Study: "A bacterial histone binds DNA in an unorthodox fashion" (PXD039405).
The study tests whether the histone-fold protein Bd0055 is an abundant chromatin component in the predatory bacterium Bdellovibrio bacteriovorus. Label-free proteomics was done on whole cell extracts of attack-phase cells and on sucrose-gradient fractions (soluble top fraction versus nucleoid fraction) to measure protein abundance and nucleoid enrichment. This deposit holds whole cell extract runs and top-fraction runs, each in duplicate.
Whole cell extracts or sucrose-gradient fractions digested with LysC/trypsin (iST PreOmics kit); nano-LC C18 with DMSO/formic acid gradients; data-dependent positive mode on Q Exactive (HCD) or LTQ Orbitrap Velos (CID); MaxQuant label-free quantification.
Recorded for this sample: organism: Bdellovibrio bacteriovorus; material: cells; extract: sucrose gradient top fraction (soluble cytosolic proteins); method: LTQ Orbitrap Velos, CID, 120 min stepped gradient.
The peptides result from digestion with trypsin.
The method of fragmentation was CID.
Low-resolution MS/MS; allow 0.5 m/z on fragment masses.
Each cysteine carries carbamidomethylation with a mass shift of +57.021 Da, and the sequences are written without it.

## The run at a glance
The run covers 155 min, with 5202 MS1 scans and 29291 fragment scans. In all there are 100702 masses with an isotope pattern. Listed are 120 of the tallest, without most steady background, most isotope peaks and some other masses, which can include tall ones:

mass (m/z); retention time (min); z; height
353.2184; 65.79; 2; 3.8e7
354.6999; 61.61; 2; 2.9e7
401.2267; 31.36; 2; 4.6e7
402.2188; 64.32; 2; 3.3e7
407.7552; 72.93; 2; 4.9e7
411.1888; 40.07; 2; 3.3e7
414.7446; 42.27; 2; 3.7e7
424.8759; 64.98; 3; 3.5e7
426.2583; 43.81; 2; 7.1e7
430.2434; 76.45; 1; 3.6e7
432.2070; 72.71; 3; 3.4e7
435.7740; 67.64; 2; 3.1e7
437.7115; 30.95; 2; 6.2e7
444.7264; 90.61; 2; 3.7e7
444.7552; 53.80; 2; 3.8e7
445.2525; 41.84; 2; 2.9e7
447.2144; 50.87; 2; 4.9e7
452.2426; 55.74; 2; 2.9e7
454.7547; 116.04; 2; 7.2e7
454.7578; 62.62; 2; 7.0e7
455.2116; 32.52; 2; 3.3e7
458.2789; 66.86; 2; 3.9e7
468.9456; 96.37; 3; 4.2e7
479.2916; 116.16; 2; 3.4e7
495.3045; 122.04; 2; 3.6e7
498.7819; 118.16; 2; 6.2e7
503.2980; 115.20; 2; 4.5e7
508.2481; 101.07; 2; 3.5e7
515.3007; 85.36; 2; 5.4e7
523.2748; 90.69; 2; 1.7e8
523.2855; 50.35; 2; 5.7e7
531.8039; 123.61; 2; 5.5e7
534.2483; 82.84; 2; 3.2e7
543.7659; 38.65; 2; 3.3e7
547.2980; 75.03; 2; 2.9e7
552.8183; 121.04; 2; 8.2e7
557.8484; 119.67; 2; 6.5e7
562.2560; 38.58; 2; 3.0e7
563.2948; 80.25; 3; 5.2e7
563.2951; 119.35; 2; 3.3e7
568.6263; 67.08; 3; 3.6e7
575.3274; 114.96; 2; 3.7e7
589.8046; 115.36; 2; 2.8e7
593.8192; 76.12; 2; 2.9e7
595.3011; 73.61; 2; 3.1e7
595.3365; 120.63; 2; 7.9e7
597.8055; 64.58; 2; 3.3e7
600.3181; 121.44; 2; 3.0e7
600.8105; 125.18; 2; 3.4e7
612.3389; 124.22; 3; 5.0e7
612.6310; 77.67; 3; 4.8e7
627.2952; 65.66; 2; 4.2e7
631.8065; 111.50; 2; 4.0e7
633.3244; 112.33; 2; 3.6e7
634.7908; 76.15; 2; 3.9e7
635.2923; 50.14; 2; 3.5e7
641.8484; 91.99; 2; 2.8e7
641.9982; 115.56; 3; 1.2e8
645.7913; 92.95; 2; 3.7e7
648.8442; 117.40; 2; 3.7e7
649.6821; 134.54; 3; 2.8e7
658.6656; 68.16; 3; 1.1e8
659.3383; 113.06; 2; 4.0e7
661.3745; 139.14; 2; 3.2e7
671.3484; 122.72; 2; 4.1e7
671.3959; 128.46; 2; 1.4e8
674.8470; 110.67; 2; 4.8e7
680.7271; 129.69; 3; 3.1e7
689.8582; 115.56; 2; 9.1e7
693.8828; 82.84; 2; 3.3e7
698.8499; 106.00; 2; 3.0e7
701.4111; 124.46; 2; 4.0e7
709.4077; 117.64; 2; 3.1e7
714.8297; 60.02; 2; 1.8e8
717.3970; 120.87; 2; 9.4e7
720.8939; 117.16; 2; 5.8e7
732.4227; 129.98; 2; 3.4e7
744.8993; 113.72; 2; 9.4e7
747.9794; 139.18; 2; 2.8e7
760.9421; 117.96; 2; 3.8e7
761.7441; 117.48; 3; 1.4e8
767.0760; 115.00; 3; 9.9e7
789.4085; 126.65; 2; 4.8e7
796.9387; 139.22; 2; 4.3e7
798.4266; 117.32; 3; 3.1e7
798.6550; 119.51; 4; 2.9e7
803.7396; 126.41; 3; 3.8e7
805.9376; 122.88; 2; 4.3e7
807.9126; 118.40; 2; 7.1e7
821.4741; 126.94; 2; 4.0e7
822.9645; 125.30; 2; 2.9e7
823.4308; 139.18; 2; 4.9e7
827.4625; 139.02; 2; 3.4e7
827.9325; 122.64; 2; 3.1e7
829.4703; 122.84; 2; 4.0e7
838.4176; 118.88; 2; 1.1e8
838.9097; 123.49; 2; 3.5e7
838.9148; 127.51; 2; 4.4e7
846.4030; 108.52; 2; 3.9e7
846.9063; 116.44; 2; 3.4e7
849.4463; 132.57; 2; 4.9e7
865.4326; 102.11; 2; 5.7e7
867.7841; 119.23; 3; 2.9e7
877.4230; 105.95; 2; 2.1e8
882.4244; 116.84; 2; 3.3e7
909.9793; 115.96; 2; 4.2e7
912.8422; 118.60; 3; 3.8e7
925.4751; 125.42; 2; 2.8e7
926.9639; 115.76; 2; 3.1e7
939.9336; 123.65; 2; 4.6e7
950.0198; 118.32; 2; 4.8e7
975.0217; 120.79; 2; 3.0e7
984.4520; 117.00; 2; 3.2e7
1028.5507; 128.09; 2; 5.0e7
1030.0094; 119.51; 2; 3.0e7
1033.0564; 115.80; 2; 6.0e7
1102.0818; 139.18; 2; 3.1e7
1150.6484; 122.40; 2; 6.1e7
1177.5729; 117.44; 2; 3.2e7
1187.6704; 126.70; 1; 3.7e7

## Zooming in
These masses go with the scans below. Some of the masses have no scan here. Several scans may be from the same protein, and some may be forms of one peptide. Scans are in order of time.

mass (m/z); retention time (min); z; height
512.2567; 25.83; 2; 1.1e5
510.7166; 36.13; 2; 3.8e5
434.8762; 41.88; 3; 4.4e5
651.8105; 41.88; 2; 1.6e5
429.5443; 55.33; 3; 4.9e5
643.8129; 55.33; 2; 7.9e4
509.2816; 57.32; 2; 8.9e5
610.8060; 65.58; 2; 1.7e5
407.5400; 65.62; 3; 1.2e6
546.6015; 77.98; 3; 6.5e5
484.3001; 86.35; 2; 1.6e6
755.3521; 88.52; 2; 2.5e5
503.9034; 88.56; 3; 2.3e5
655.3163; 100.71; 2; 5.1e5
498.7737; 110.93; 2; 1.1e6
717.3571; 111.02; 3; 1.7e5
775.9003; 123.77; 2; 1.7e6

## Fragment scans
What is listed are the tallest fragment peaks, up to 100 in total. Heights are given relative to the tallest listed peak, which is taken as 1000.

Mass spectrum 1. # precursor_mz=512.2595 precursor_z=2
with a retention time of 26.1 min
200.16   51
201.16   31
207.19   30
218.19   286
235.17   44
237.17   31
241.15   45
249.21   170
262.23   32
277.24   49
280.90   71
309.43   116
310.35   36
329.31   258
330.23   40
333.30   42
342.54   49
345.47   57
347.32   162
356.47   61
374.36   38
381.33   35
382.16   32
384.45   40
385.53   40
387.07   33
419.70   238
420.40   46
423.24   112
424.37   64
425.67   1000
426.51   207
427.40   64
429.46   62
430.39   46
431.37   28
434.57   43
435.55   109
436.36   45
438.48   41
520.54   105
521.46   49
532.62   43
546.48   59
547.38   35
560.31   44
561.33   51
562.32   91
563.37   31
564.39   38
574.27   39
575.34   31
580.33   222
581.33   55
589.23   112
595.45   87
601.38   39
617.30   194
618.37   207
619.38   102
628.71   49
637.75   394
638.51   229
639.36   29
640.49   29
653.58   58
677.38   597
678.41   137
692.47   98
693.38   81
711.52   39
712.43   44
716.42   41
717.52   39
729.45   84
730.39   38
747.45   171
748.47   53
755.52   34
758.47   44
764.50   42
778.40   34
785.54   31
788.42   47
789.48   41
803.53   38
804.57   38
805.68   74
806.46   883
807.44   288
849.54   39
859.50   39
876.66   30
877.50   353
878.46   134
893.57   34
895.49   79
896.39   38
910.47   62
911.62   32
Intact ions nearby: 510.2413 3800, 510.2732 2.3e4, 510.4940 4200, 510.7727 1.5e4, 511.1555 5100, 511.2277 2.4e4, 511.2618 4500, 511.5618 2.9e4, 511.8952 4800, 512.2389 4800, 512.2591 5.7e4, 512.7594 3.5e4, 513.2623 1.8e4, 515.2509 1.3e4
ID: unknown

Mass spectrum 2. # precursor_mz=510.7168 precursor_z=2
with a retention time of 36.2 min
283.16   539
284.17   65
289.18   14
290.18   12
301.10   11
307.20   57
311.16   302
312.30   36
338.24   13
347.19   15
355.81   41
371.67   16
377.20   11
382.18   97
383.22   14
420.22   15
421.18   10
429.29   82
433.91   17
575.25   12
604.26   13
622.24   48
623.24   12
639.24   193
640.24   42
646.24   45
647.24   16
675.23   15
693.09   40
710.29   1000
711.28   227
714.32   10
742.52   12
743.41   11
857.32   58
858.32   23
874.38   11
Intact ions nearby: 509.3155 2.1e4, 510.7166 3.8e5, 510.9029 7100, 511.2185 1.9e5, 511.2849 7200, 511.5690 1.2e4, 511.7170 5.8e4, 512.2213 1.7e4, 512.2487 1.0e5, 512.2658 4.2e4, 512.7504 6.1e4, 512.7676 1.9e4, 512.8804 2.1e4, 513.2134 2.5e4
ID: YFAQGM[Oxidation]CK
Estimated confidence: 99%
Assignments:
307.20 y(2)
639.24 y(5)
710.29 y(6)
355.81 y(6)(2+)
429.29 y(7)(2+)
311.16 b(2)
382.18 b(3)
622.24 y(5)-NH3
283.16 a(2)
383.22 b(3) M+1
623.24 y(5)-NH3 M+1
640.24 y(5) M+1
711.28 y(6) M+1

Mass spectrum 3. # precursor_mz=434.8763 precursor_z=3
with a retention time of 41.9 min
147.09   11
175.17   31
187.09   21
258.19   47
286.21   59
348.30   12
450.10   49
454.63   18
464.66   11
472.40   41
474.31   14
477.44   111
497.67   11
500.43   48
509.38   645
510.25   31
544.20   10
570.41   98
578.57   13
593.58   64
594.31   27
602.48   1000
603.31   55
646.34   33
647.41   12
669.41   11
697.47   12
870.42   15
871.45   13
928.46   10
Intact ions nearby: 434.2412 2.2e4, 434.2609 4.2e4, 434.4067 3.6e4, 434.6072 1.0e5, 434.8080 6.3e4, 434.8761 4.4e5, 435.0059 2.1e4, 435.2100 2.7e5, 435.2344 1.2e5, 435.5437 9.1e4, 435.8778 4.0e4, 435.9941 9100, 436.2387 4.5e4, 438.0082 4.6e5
ID: VWM[Oxidation]SHGDVVEK
Estimated confidence: 99%
Assignments:
147.09 y(1)
474.31 y(4)
646.34 y(6)
870.42 y(8)
509.38 y(9)(2+)
602.48 y(10)(2+)
928.46 b(8)
500.43 y(9)-H2O(2+)
647.41 y(6) M+1

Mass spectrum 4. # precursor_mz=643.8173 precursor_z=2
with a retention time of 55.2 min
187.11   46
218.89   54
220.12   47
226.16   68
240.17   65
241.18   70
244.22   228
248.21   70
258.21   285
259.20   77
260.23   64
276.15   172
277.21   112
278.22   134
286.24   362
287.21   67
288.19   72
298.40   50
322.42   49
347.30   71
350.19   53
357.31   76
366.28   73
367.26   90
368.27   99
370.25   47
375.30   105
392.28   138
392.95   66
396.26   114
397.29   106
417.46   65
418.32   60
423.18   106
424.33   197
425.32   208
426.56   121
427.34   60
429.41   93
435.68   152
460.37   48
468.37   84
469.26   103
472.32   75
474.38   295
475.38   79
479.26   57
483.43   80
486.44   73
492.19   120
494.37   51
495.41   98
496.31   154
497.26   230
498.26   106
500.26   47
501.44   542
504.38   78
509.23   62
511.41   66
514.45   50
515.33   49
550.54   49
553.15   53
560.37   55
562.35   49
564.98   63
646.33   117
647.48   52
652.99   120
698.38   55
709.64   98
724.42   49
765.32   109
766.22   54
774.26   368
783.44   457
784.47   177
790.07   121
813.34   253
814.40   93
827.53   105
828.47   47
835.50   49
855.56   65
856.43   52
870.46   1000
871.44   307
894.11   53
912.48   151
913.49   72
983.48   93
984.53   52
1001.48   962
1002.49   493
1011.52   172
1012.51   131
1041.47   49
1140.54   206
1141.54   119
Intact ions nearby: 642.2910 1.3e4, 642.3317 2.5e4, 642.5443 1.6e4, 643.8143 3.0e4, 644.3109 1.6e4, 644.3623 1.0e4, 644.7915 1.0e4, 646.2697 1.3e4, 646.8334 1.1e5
Relative to scan 3, the neutral mass is about 15.99 Da lighter. Recurring here: scan 3's y(4), y(6) and y(8). Moved by the same mass, divided by the ion's charge: scan 3's b(8) to 912.48, y(9)(2+) to 501.44.
ID: VWMSHGDVVEK
Estimated confidence: 90%
Assignments:
276.15 y(2)
375.30 y(3)
474.38 y(4)
646.33 y(6)
783.44 y(7)
392.28 y(7)(2+)
870.46 y(8)
435.68 y(8)(2+)
1001.48 y(9)
501.44 y(9)(2+)
286.24 b(2)
504.38 b(4)
698.38 b(6)
813.34 b(7)
912.48 b(8)
1011.52 b(9)
1140.54 b(10)
357.31 y(3)-H2O
258.21 a(2) or y(2)-H2O
983.48 y(9)-H2O or a(9)
475.38 y(4) M+1
647.48 y(6) M+1
784.47 y(7) M+1
814.40 b(7) M+1
871.44 y(8) M+1
913.49 b(8) M+1
1002.49 y(9) M+1
1012.51 b(9) M+1
1141.54 b(10) M+1

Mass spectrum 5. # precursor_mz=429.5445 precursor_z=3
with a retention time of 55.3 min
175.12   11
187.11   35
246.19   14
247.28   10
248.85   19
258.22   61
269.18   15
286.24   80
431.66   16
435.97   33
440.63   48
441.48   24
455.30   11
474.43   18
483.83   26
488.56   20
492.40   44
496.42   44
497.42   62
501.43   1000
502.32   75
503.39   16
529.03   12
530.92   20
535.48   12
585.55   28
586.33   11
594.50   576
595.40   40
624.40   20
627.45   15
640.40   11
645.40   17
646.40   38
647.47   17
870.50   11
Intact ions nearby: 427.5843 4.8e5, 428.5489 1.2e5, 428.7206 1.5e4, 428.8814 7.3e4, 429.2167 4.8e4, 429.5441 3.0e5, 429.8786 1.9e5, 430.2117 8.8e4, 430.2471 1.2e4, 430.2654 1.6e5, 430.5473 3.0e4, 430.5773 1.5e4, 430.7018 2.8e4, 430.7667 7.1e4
Same neutral mass as scan 4, in a different charge state and at about the same time. Shared peaks include that scan's b(2), y(6), y(8)(2+) and y(9)(2+).
ID: VWMSHGDVVEK
Estimated confidence: 99%
Assignments:
646.40 y(6)
435.97 y(8)(2+)
501.43 y(9)(2+)
594.50 y(10)(2+)
286.24 b(2)
492.40 y(9)-H2O(2+)
585.55 y(10)-H2O(2+)
497.42 b(9)-H2O(2+)
647.47 y(6) M+1

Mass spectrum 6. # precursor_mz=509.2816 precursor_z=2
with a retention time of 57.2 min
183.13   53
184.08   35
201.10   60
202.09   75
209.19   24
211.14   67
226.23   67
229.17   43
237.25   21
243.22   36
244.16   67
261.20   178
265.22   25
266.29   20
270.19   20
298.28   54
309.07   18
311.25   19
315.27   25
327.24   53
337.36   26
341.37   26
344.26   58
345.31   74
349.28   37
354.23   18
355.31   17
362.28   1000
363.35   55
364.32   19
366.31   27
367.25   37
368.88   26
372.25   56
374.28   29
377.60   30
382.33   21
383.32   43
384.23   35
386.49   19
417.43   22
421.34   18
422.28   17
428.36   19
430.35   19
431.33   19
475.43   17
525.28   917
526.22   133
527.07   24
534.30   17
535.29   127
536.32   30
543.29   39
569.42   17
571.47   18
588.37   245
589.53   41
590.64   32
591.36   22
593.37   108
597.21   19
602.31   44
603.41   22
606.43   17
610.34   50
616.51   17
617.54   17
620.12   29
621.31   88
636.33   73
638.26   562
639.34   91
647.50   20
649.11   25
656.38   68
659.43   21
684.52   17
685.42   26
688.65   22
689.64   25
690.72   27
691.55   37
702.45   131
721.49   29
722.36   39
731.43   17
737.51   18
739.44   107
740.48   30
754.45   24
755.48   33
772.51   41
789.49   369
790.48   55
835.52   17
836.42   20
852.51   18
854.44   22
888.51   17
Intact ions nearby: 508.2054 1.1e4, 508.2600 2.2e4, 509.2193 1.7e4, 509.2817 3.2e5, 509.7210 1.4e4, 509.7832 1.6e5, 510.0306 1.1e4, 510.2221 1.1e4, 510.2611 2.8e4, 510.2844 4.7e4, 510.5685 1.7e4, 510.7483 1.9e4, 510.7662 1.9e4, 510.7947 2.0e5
ID: EVSNLITNK
Estimated confidence: 99%
Assignments:
261.20 y(2)
362.28 y(3)
588.37 y(5)
702.45 y(6)
789.49 y(7)
229.17 b(2)
543.29 b(5)
656.38 b(6)
243.22 y(2)-H2O
244.16 y(2)-NH3
344.26 y(3)-H2O
685.42 y(6)-NH3
211.14 b(2)-H2O
525.28 b(5)-H2O
739.44 b(7)-H2O
854.44 b(8)-NH3
201.10 a(2)
363.35 y(3) M+1
526.22 b(5)-H2O M+1
589.53 y(5) M+1
790.48 y(7) M+1

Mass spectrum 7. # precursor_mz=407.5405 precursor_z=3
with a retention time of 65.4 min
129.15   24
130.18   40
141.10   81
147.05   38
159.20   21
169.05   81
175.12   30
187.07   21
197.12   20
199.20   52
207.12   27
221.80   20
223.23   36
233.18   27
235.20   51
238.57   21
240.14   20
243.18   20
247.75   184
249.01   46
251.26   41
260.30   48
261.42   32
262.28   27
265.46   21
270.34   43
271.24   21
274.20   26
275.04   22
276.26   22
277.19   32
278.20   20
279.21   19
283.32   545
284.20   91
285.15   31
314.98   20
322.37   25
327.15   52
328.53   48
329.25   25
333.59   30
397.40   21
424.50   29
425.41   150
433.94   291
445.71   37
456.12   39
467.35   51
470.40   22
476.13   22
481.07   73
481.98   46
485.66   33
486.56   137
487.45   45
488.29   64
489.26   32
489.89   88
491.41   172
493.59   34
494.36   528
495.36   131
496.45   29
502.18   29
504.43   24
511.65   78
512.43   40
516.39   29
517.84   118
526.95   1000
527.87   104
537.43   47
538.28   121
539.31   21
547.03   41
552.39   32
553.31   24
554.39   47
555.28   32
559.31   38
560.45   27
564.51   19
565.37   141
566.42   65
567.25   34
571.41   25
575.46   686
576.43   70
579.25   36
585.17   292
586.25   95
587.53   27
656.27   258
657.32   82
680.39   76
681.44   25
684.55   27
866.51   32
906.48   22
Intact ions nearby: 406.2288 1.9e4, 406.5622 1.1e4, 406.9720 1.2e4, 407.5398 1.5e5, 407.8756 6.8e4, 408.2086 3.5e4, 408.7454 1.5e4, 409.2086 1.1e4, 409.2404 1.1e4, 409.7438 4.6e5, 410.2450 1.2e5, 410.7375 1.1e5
ID: APADWDAPHIK
Estimated confidence: 99%
Assignments:
147.05 y(1)
260.30 y(2)
494.36 y(4)
247.75 y(4)(2+)
565.37 y(5)
283.32 y(5)(2+)
680.39 y(6)
866.51 y(7)
433.94 y(7)(2+)
491.41 y(8)(2+)
526.95 y(9)(2+)
575.46 y(10)(2+)
169.05 b(2)
240.14 b(3)
656.27 b(6)
517.84 y(9)-H2O(2+)
141.10 a(2)
159.20 Imm-W
495.36 y(4) M+1
566.42 y(5) M+1
657.32 b(6) M+1
681.44 y(6) M+1

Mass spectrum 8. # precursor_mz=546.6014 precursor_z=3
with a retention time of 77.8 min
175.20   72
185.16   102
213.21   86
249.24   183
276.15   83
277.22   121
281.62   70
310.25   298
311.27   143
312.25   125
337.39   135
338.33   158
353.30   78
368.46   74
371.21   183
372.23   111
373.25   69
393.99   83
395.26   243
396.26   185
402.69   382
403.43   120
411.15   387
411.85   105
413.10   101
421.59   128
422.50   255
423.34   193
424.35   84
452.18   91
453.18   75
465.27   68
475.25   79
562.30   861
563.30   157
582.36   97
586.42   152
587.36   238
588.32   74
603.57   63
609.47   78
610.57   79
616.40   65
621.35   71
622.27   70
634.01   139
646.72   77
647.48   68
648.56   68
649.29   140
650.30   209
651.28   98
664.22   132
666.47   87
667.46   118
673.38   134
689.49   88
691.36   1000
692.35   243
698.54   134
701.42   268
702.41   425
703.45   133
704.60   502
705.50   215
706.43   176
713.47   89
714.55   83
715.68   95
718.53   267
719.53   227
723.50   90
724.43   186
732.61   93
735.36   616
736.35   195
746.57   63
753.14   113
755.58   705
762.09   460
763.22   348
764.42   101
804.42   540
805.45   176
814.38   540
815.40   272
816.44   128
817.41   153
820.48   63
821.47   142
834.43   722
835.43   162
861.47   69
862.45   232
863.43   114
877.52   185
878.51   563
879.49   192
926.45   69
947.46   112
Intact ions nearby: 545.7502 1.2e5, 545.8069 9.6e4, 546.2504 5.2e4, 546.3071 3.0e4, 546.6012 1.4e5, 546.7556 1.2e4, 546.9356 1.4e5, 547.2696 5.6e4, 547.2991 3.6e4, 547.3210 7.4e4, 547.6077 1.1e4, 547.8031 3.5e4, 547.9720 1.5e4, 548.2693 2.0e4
ID: KNEYEAVLESYHR
Estimated confidence: 99%
Assignments:
175.20 y(1)
312.25 y(2)
475.25 y(3)
562.30 y(4)
281.62 y(4)(2+)
691.36 y(5)
804.42 y(6)
402.69 y(6)(2+)
452.18 y(7)(2+)
634.01 y(10)(2+)
698.54 y(11)(2+)
755.58 y(12)(2+)
735.36 b(6)
834.43 b(7)
947.46 b(8)
582.36 b(10)(2+)
732.61 b(12)(2+)
664.22 b(5) or b(11)(2+)
563.30 y(4) M+1
692.35 y(5) M+1
736.35 b(6) M+1
805.45 y(6) M+1
835.43 b(7) M+1

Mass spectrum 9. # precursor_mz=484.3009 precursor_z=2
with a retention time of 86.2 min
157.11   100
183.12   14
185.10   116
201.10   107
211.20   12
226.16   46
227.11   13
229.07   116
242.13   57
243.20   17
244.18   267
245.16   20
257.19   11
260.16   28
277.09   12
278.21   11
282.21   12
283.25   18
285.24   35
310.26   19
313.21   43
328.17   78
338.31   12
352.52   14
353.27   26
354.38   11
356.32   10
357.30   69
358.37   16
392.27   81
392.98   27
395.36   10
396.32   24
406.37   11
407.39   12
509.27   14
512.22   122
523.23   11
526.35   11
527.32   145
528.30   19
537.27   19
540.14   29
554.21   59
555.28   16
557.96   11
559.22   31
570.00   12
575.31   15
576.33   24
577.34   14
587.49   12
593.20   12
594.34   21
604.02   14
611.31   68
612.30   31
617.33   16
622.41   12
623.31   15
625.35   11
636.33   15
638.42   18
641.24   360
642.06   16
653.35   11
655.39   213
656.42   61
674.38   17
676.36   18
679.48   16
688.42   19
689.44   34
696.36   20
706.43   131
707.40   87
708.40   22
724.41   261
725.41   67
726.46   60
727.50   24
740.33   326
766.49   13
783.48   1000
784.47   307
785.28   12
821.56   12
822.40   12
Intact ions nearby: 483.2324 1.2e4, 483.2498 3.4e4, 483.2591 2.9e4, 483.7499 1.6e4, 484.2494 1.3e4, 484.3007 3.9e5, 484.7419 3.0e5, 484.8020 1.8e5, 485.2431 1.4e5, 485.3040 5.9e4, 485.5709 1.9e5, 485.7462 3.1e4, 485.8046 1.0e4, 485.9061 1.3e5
ID: ALGAQLGLPK
Estimated confidence: 99%
Assignments:
244.18 y(2)
357.30 y(3)
527.32 y(5)
655.39 y(6)
328.17 y(6)(2+)
783.48 y(8)
392.27 y(8)(2+)
185.10 b(2)
242.13 b(3)
313.21 b(4)
554.21 b(6)
611.31 b(7)
724.41 b(8)
226.16 y(2)-H2O
396.32 y(4)-H2O
594.34 b(7)-NH3
706.43 b(8)-H2O
157.11 a(2)
285.24 a(4)
358.37 y(3) M+1
528.30 y(5) M+1
555.28 b(6) M+1
612.30 b(7) M+1
656.42 y(6) M+1
725.41 b(8) M+1
784.47 y(8) M+1

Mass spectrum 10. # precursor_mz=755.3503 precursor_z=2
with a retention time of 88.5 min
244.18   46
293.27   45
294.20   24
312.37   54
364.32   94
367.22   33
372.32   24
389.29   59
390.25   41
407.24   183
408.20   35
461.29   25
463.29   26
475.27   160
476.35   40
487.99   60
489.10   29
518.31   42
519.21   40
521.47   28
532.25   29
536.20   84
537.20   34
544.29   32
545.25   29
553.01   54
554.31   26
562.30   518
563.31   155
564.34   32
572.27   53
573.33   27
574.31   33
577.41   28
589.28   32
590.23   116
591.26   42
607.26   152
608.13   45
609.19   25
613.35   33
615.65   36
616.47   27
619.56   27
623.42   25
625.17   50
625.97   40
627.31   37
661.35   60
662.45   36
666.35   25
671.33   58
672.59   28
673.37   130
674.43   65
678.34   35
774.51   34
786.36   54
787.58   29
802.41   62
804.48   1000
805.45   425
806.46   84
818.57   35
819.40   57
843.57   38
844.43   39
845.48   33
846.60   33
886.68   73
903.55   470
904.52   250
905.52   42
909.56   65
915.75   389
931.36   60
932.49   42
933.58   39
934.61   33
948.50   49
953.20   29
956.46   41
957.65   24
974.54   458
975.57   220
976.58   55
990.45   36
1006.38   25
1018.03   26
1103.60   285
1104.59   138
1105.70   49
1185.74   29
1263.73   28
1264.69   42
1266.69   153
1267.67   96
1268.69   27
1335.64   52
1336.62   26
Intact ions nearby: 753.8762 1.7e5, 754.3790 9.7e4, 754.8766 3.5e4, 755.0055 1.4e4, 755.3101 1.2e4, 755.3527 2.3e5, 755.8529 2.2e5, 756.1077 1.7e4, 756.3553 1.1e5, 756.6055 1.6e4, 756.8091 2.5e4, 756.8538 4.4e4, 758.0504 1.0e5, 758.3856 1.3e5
Against scan 8, this peptide measures about 128.10 Da lighter. Recurring here: scan 8's y(2), y(3), y(4) and y(6). Shifted by that mass: that scan's b(6) to 607.26 (b(5) here), b(8) to 819.40 (b(7) here).
ID: NEYEAVLESYHR
Estimated confidence: 99%
Assignments:
312.37 y(2)
475.27 y(3)
562.30 y(4)
804.48 y(6)
903.55 y(7)
974.54 y(8)
1103.60 y(9)
1266.69 y(10)
244.18 b(2)
407.24 b(3)
536.20 b(4)
607.26 b(5)
819.40 b(7)
948.50 b(8)
1335.64 b(11)
544.29 y(4)-H2O
673.37 y(5)-H2O
518.31 b(4)-H2O
589.28 b(5)-H2O
590.23 b(5)-NH3
802.41 b(7)-NH3
931.36 b(8)-NH3
678.34 a(6)
408.20 b(3) M+1
476.35 y(3) M+1
537.20 b(4) M+1
563.31 y(4) M+1
591.26 b(5)-NH3 M+1
608.13 b(5) M+1
805.45 y(6) M+1
904.52 y(7) M+1
932.49 b(8)-NH3 M+1
975.57 y(8) M+1
1104.59 y(9) M+1
1267.67 y(10) M+1
1336.62 b(11) M+1

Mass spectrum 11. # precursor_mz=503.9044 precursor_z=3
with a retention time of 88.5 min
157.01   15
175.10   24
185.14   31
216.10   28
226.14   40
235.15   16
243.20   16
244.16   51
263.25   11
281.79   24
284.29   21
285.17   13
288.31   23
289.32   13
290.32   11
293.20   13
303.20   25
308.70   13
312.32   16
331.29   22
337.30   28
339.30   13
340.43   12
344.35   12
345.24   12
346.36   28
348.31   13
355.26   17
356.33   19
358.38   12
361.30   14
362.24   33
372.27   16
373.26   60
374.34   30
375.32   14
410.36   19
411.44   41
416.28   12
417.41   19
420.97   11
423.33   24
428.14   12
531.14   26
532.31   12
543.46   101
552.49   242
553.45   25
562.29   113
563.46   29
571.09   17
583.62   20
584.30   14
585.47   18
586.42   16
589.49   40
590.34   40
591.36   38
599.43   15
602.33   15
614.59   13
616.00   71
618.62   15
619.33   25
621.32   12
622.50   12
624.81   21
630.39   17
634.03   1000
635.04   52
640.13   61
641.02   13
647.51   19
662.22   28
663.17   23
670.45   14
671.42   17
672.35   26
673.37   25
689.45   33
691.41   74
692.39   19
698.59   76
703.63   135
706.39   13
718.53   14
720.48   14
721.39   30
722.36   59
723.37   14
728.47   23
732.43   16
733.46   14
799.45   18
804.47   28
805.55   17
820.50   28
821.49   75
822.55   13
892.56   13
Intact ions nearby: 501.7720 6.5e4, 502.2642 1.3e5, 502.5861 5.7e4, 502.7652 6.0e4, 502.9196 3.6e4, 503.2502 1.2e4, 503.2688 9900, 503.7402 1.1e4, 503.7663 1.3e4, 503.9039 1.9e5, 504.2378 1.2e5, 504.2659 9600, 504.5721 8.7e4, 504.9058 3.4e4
The same neutral mass as scan 10, in a different charge state and at about the same time. Recurring here: scan 10's b(2), y(4) and y(6).
ID: NEYEAVLESYHR
Estimated confidence: 99%
Assignments:
175.10 y(1)
562.29 y(4)
691.41 y(5)
804.47 y(6)
552.49 y(9)(2+)
634.03 y(10)(2+)
698.59 y(11)(2+)
244.16 b(2)
543.46 y(9)-H2O(2+)
226.14 b(2)-H2O
216.10 a(2)
563.46 y(4) M+1
692.39 y(5) M+1
805.55 y(6) M+1

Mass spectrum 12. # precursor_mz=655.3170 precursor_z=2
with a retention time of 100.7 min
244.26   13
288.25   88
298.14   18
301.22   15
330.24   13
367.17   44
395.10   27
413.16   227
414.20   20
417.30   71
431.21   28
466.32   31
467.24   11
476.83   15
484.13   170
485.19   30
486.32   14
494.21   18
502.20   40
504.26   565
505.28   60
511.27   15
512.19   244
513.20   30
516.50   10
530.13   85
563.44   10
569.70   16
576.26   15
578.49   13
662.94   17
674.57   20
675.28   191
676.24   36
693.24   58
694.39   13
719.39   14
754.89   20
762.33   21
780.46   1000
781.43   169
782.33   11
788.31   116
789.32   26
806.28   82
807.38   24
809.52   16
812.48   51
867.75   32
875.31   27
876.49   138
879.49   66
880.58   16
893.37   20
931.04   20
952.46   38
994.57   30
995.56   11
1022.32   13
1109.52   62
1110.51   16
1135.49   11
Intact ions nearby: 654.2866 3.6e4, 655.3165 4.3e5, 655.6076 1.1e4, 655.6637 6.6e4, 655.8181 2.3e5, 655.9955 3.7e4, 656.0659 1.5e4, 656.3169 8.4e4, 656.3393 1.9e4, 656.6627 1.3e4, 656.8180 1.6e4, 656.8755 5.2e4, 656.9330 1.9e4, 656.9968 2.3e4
ID: EADDVYISELR
Estimated confidence: 99%
Assignments:
288.25 y(2)
417.30 y(3)
504.26 y(4)
780.46 y(6)
879.49 y(7)
994.57 y(8)
1109.52 y(9)
431.21 b(4)
530.13 b(5)
693.24 b(6)
806.28 b(7)
893.37 b(8)
1135.49 b(10)
762.33 y(6)-H2O
413.16 b(4)-H2O
512.19 b(5)-H2O
675.28 b(6)-H2O
788.31 b(7)-H2O
875.31 b(8)-H2O
502.20 a(5)
414.20 b(4)-H2O M+1
505.28 y(4) M+1
694.39 b(6) M+1
781.43 y(6) M+1
807.38 b(7) M+1
880.58 y(7) M+1
995.56 y(8) M+1
1110.51 y(9) M+1

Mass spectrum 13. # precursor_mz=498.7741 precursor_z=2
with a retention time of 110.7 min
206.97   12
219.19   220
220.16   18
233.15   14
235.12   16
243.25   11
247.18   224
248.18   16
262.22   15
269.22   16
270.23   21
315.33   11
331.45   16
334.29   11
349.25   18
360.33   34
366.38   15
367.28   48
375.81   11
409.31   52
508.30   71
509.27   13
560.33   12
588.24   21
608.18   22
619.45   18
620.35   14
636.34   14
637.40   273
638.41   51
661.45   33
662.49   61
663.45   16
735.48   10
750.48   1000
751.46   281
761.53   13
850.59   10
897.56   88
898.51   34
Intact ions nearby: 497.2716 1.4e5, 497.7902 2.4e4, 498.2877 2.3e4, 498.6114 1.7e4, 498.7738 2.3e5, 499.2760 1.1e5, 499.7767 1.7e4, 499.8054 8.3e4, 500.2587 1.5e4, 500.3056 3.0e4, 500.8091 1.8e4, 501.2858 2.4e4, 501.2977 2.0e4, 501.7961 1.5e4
ID: VFIEVFDK
Estimated confidence: 99%
Assignments:
409.31 y(3)
508.30 y(4)
637.40 y(5)
750.48 y(6)
897.56 y(7)
247.18 b(2)
360.33 b(3)
219.19 a(2)
509.27 y(4) M+1
638.41 y(5) M+1
751.46 y(6) M+1
898.51 y(7) M+1

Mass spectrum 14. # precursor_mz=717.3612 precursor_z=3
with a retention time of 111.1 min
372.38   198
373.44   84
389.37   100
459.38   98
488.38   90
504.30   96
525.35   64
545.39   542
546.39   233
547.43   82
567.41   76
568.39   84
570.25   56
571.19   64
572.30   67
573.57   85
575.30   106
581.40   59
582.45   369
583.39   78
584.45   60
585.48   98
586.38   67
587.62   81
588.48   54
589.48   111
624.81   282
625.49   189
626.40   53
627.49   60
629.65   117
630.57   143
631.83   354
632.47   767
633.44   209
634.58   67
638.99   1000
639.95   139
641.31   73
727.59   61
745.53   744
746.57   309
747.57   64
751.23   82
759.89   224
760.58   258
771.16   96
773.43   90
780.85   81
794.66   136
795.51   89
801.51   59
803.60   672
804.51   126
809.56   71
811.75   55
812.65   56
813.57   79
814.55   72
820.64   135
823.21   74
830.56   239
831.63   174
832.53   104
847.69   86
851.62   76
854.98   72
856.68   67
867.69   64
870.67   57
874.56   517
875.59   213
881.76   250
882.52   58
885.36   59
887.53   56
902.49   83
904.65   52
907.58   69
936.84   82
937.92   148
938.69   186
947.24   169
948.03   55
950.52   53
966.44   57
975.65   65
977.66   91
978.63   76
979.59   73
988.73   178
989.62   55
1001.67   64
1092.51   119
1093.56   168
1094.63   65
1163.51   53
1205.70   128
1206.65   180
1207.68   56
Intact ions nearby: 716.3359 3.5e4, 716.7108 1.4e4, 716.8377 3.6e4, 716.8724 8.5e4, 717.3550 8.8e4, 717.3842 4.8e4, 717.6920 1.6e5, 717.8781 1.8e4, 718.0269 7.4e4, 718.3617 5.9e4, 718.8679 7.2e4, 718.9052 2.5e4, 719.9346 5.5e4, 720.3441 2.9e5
ID: VFM[Oxidation]HLEEM[Oxidation]NLEISGVITR
Estimated confidence: 99%
Assignments:
389.37 y(3)
488.38 y(4)
545.39 y(5)
632.47 y(6)
745.53 y(7)
874.56 y(8)
624.81 y(11)(2+)
773.43 b(6)
902.49 b(7)
1163.51 b(9)
582.45 b(9)(2+)
638.99 b(10)(2+)
759.89 b(12)(2+)
803.60 b(13)(2+)
881.76 b(15)(2+)
937.92 b(16)(2+)
988.73 b(17)(2+)
727.59 y(7)-H2O
546.39 y(5) M+1
633.44 y(6) M+1
746.57 y(7) M+1
875.59 y(8) M+1

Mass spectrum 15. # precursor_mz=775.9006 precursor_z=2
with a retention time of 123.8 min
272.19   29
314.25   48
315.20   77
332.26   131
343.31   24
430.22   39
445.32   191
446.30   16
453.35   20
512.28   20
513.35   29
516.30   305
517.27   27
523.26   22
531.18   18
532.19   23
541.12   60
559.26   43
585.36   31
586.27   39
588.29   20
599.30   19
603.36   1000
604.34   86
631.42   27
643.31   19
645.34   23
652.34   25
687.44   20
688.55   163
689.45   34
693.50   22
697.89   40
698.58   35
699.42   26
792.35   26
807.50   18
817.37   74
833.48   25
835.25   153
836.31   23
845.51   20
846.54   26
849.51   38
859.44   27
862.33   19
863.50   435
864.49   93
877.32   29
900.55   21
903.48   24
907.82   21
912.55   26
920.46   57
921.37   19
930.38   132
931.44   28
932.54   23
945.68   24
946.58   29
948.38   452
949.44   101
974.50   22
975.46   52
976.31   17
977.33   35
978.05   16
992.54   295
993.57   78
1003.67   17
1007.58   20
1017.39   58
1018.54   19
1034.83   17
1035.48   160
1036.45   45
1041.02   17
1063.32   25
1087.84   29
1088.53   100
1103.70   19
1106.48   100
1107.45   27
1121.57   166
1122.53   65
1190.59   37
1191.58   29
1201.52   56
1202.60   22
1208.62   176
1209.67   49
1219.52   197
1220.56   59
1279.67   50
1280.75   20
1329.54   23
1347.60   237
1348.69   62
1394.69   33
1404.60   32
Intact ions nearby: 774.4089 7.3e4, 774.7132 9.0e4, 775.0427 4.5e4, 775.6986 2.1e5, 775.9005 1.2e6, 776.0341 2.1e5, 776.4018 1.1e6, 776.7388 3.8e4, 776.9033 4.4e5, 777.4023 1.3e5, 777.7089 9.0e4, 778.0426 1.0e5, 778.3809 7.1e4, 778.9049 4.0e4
ID: GVDASEEFLSALKGK
Estimated confidence: 90%
Assignments:
332.26 y(3)
445.32 y(4)
516.30 y(5)
603.36 y(6)
863.50 y(8)
992.54 y(9)
1121.57 y(10)
1208.62 y(11)
1279.67 y(12)
1394.69 y(13)
272.19 b(3)
430.22 b(5)
559.26 b(6)
835.25 b(8)
948.38 b(9)
1035.48 b(10)
1106.48 b(11)
1219.52 b(12)
1347.60 b(13)
1404.60 b(14)
314.25 y(3)-H2O
585.36 y(6)-H2O
586.27 y(6)-NH3
845.51 y(8)-H2O
846.54 y(8)-NH3
974.50 y(9)-H2O
1190.59 y(11)-H2O
541.12 b(6)-H2O
817.37 b(8)-H2O
930.38 b(9)-H2O
1017.39 b(10)-H2O
1088.53 b(11)-H2O
1201.52 b(12)-H2O
1329.54 b(13)-H2O
446.30 y(4) M+1
517.27 y(5) M+1
604.34 y(6) M+1
836.31 b(8) M+1
864.49 y(8) M+1
931.44 b(9)-H2O M+1
949.44 b(9) M+1
993.57 y(9) M+1
1018.54 b(10)-H2O M+1
1036.45 b(10) M+1
1107.45 b(11) M+1
1122.53 y(10) M+1
1202.60 b(12)-H2O M+1
1209.67 y(11) M+1
1220.56 b(12) M+1
1280.75 y(12) M+1
1348.69 b(13) M+1

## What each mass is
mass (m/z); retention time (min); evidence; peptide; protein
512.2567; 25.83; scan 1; unlabelled; -
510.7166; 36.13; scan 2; YFAQGM[Oxidation]CK; guaA
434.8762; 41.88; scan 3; VWM[Oxidation]SHGDVVEK; guaA
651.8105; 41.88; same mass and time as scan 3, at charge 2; VWM[Oxidation]SHGDVVEK; guaA
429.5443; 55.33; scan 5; VWMSHGDVVEK; guaA
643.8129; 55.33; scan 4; VWMSHGDVVEK; guaA
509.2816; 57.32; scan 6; EVSNLITNK; guaA
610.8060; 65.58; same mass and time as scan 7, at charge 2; APADWDAPHIK; guaA
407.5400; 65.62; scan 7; APADWDAPHIK; guaA
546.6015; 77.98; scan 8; KNEYEAVLESYHR; guaA
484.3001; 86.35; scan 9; ALGAQLGLPK; guaA
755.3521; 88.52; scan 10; NEYEAVLESYHR; guaA
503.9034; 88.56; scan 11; NEYEAVLESYHR; guaA
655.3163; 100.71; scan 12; EADDVYISELR; guaA
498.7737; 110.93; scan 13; VFIEVFDK; guaA
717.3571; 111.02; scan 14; VFM[Oxidation]HLEEM[Oxidation]NLEISGVITR; PilZ domain-containing protein (Q6MH26)
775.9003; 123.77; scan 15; GVDASEEFLSALKGK; a variant or close relative of guaA

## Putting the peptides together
- Scans 2, 3, 4, 5, 6, 7, 8, 9, 10, 11, 12, 13 and 15: 10 peptides of GMP synthase [glutamine-hydrolyzing] (guaA, Q6MLD2) or of its close relatives.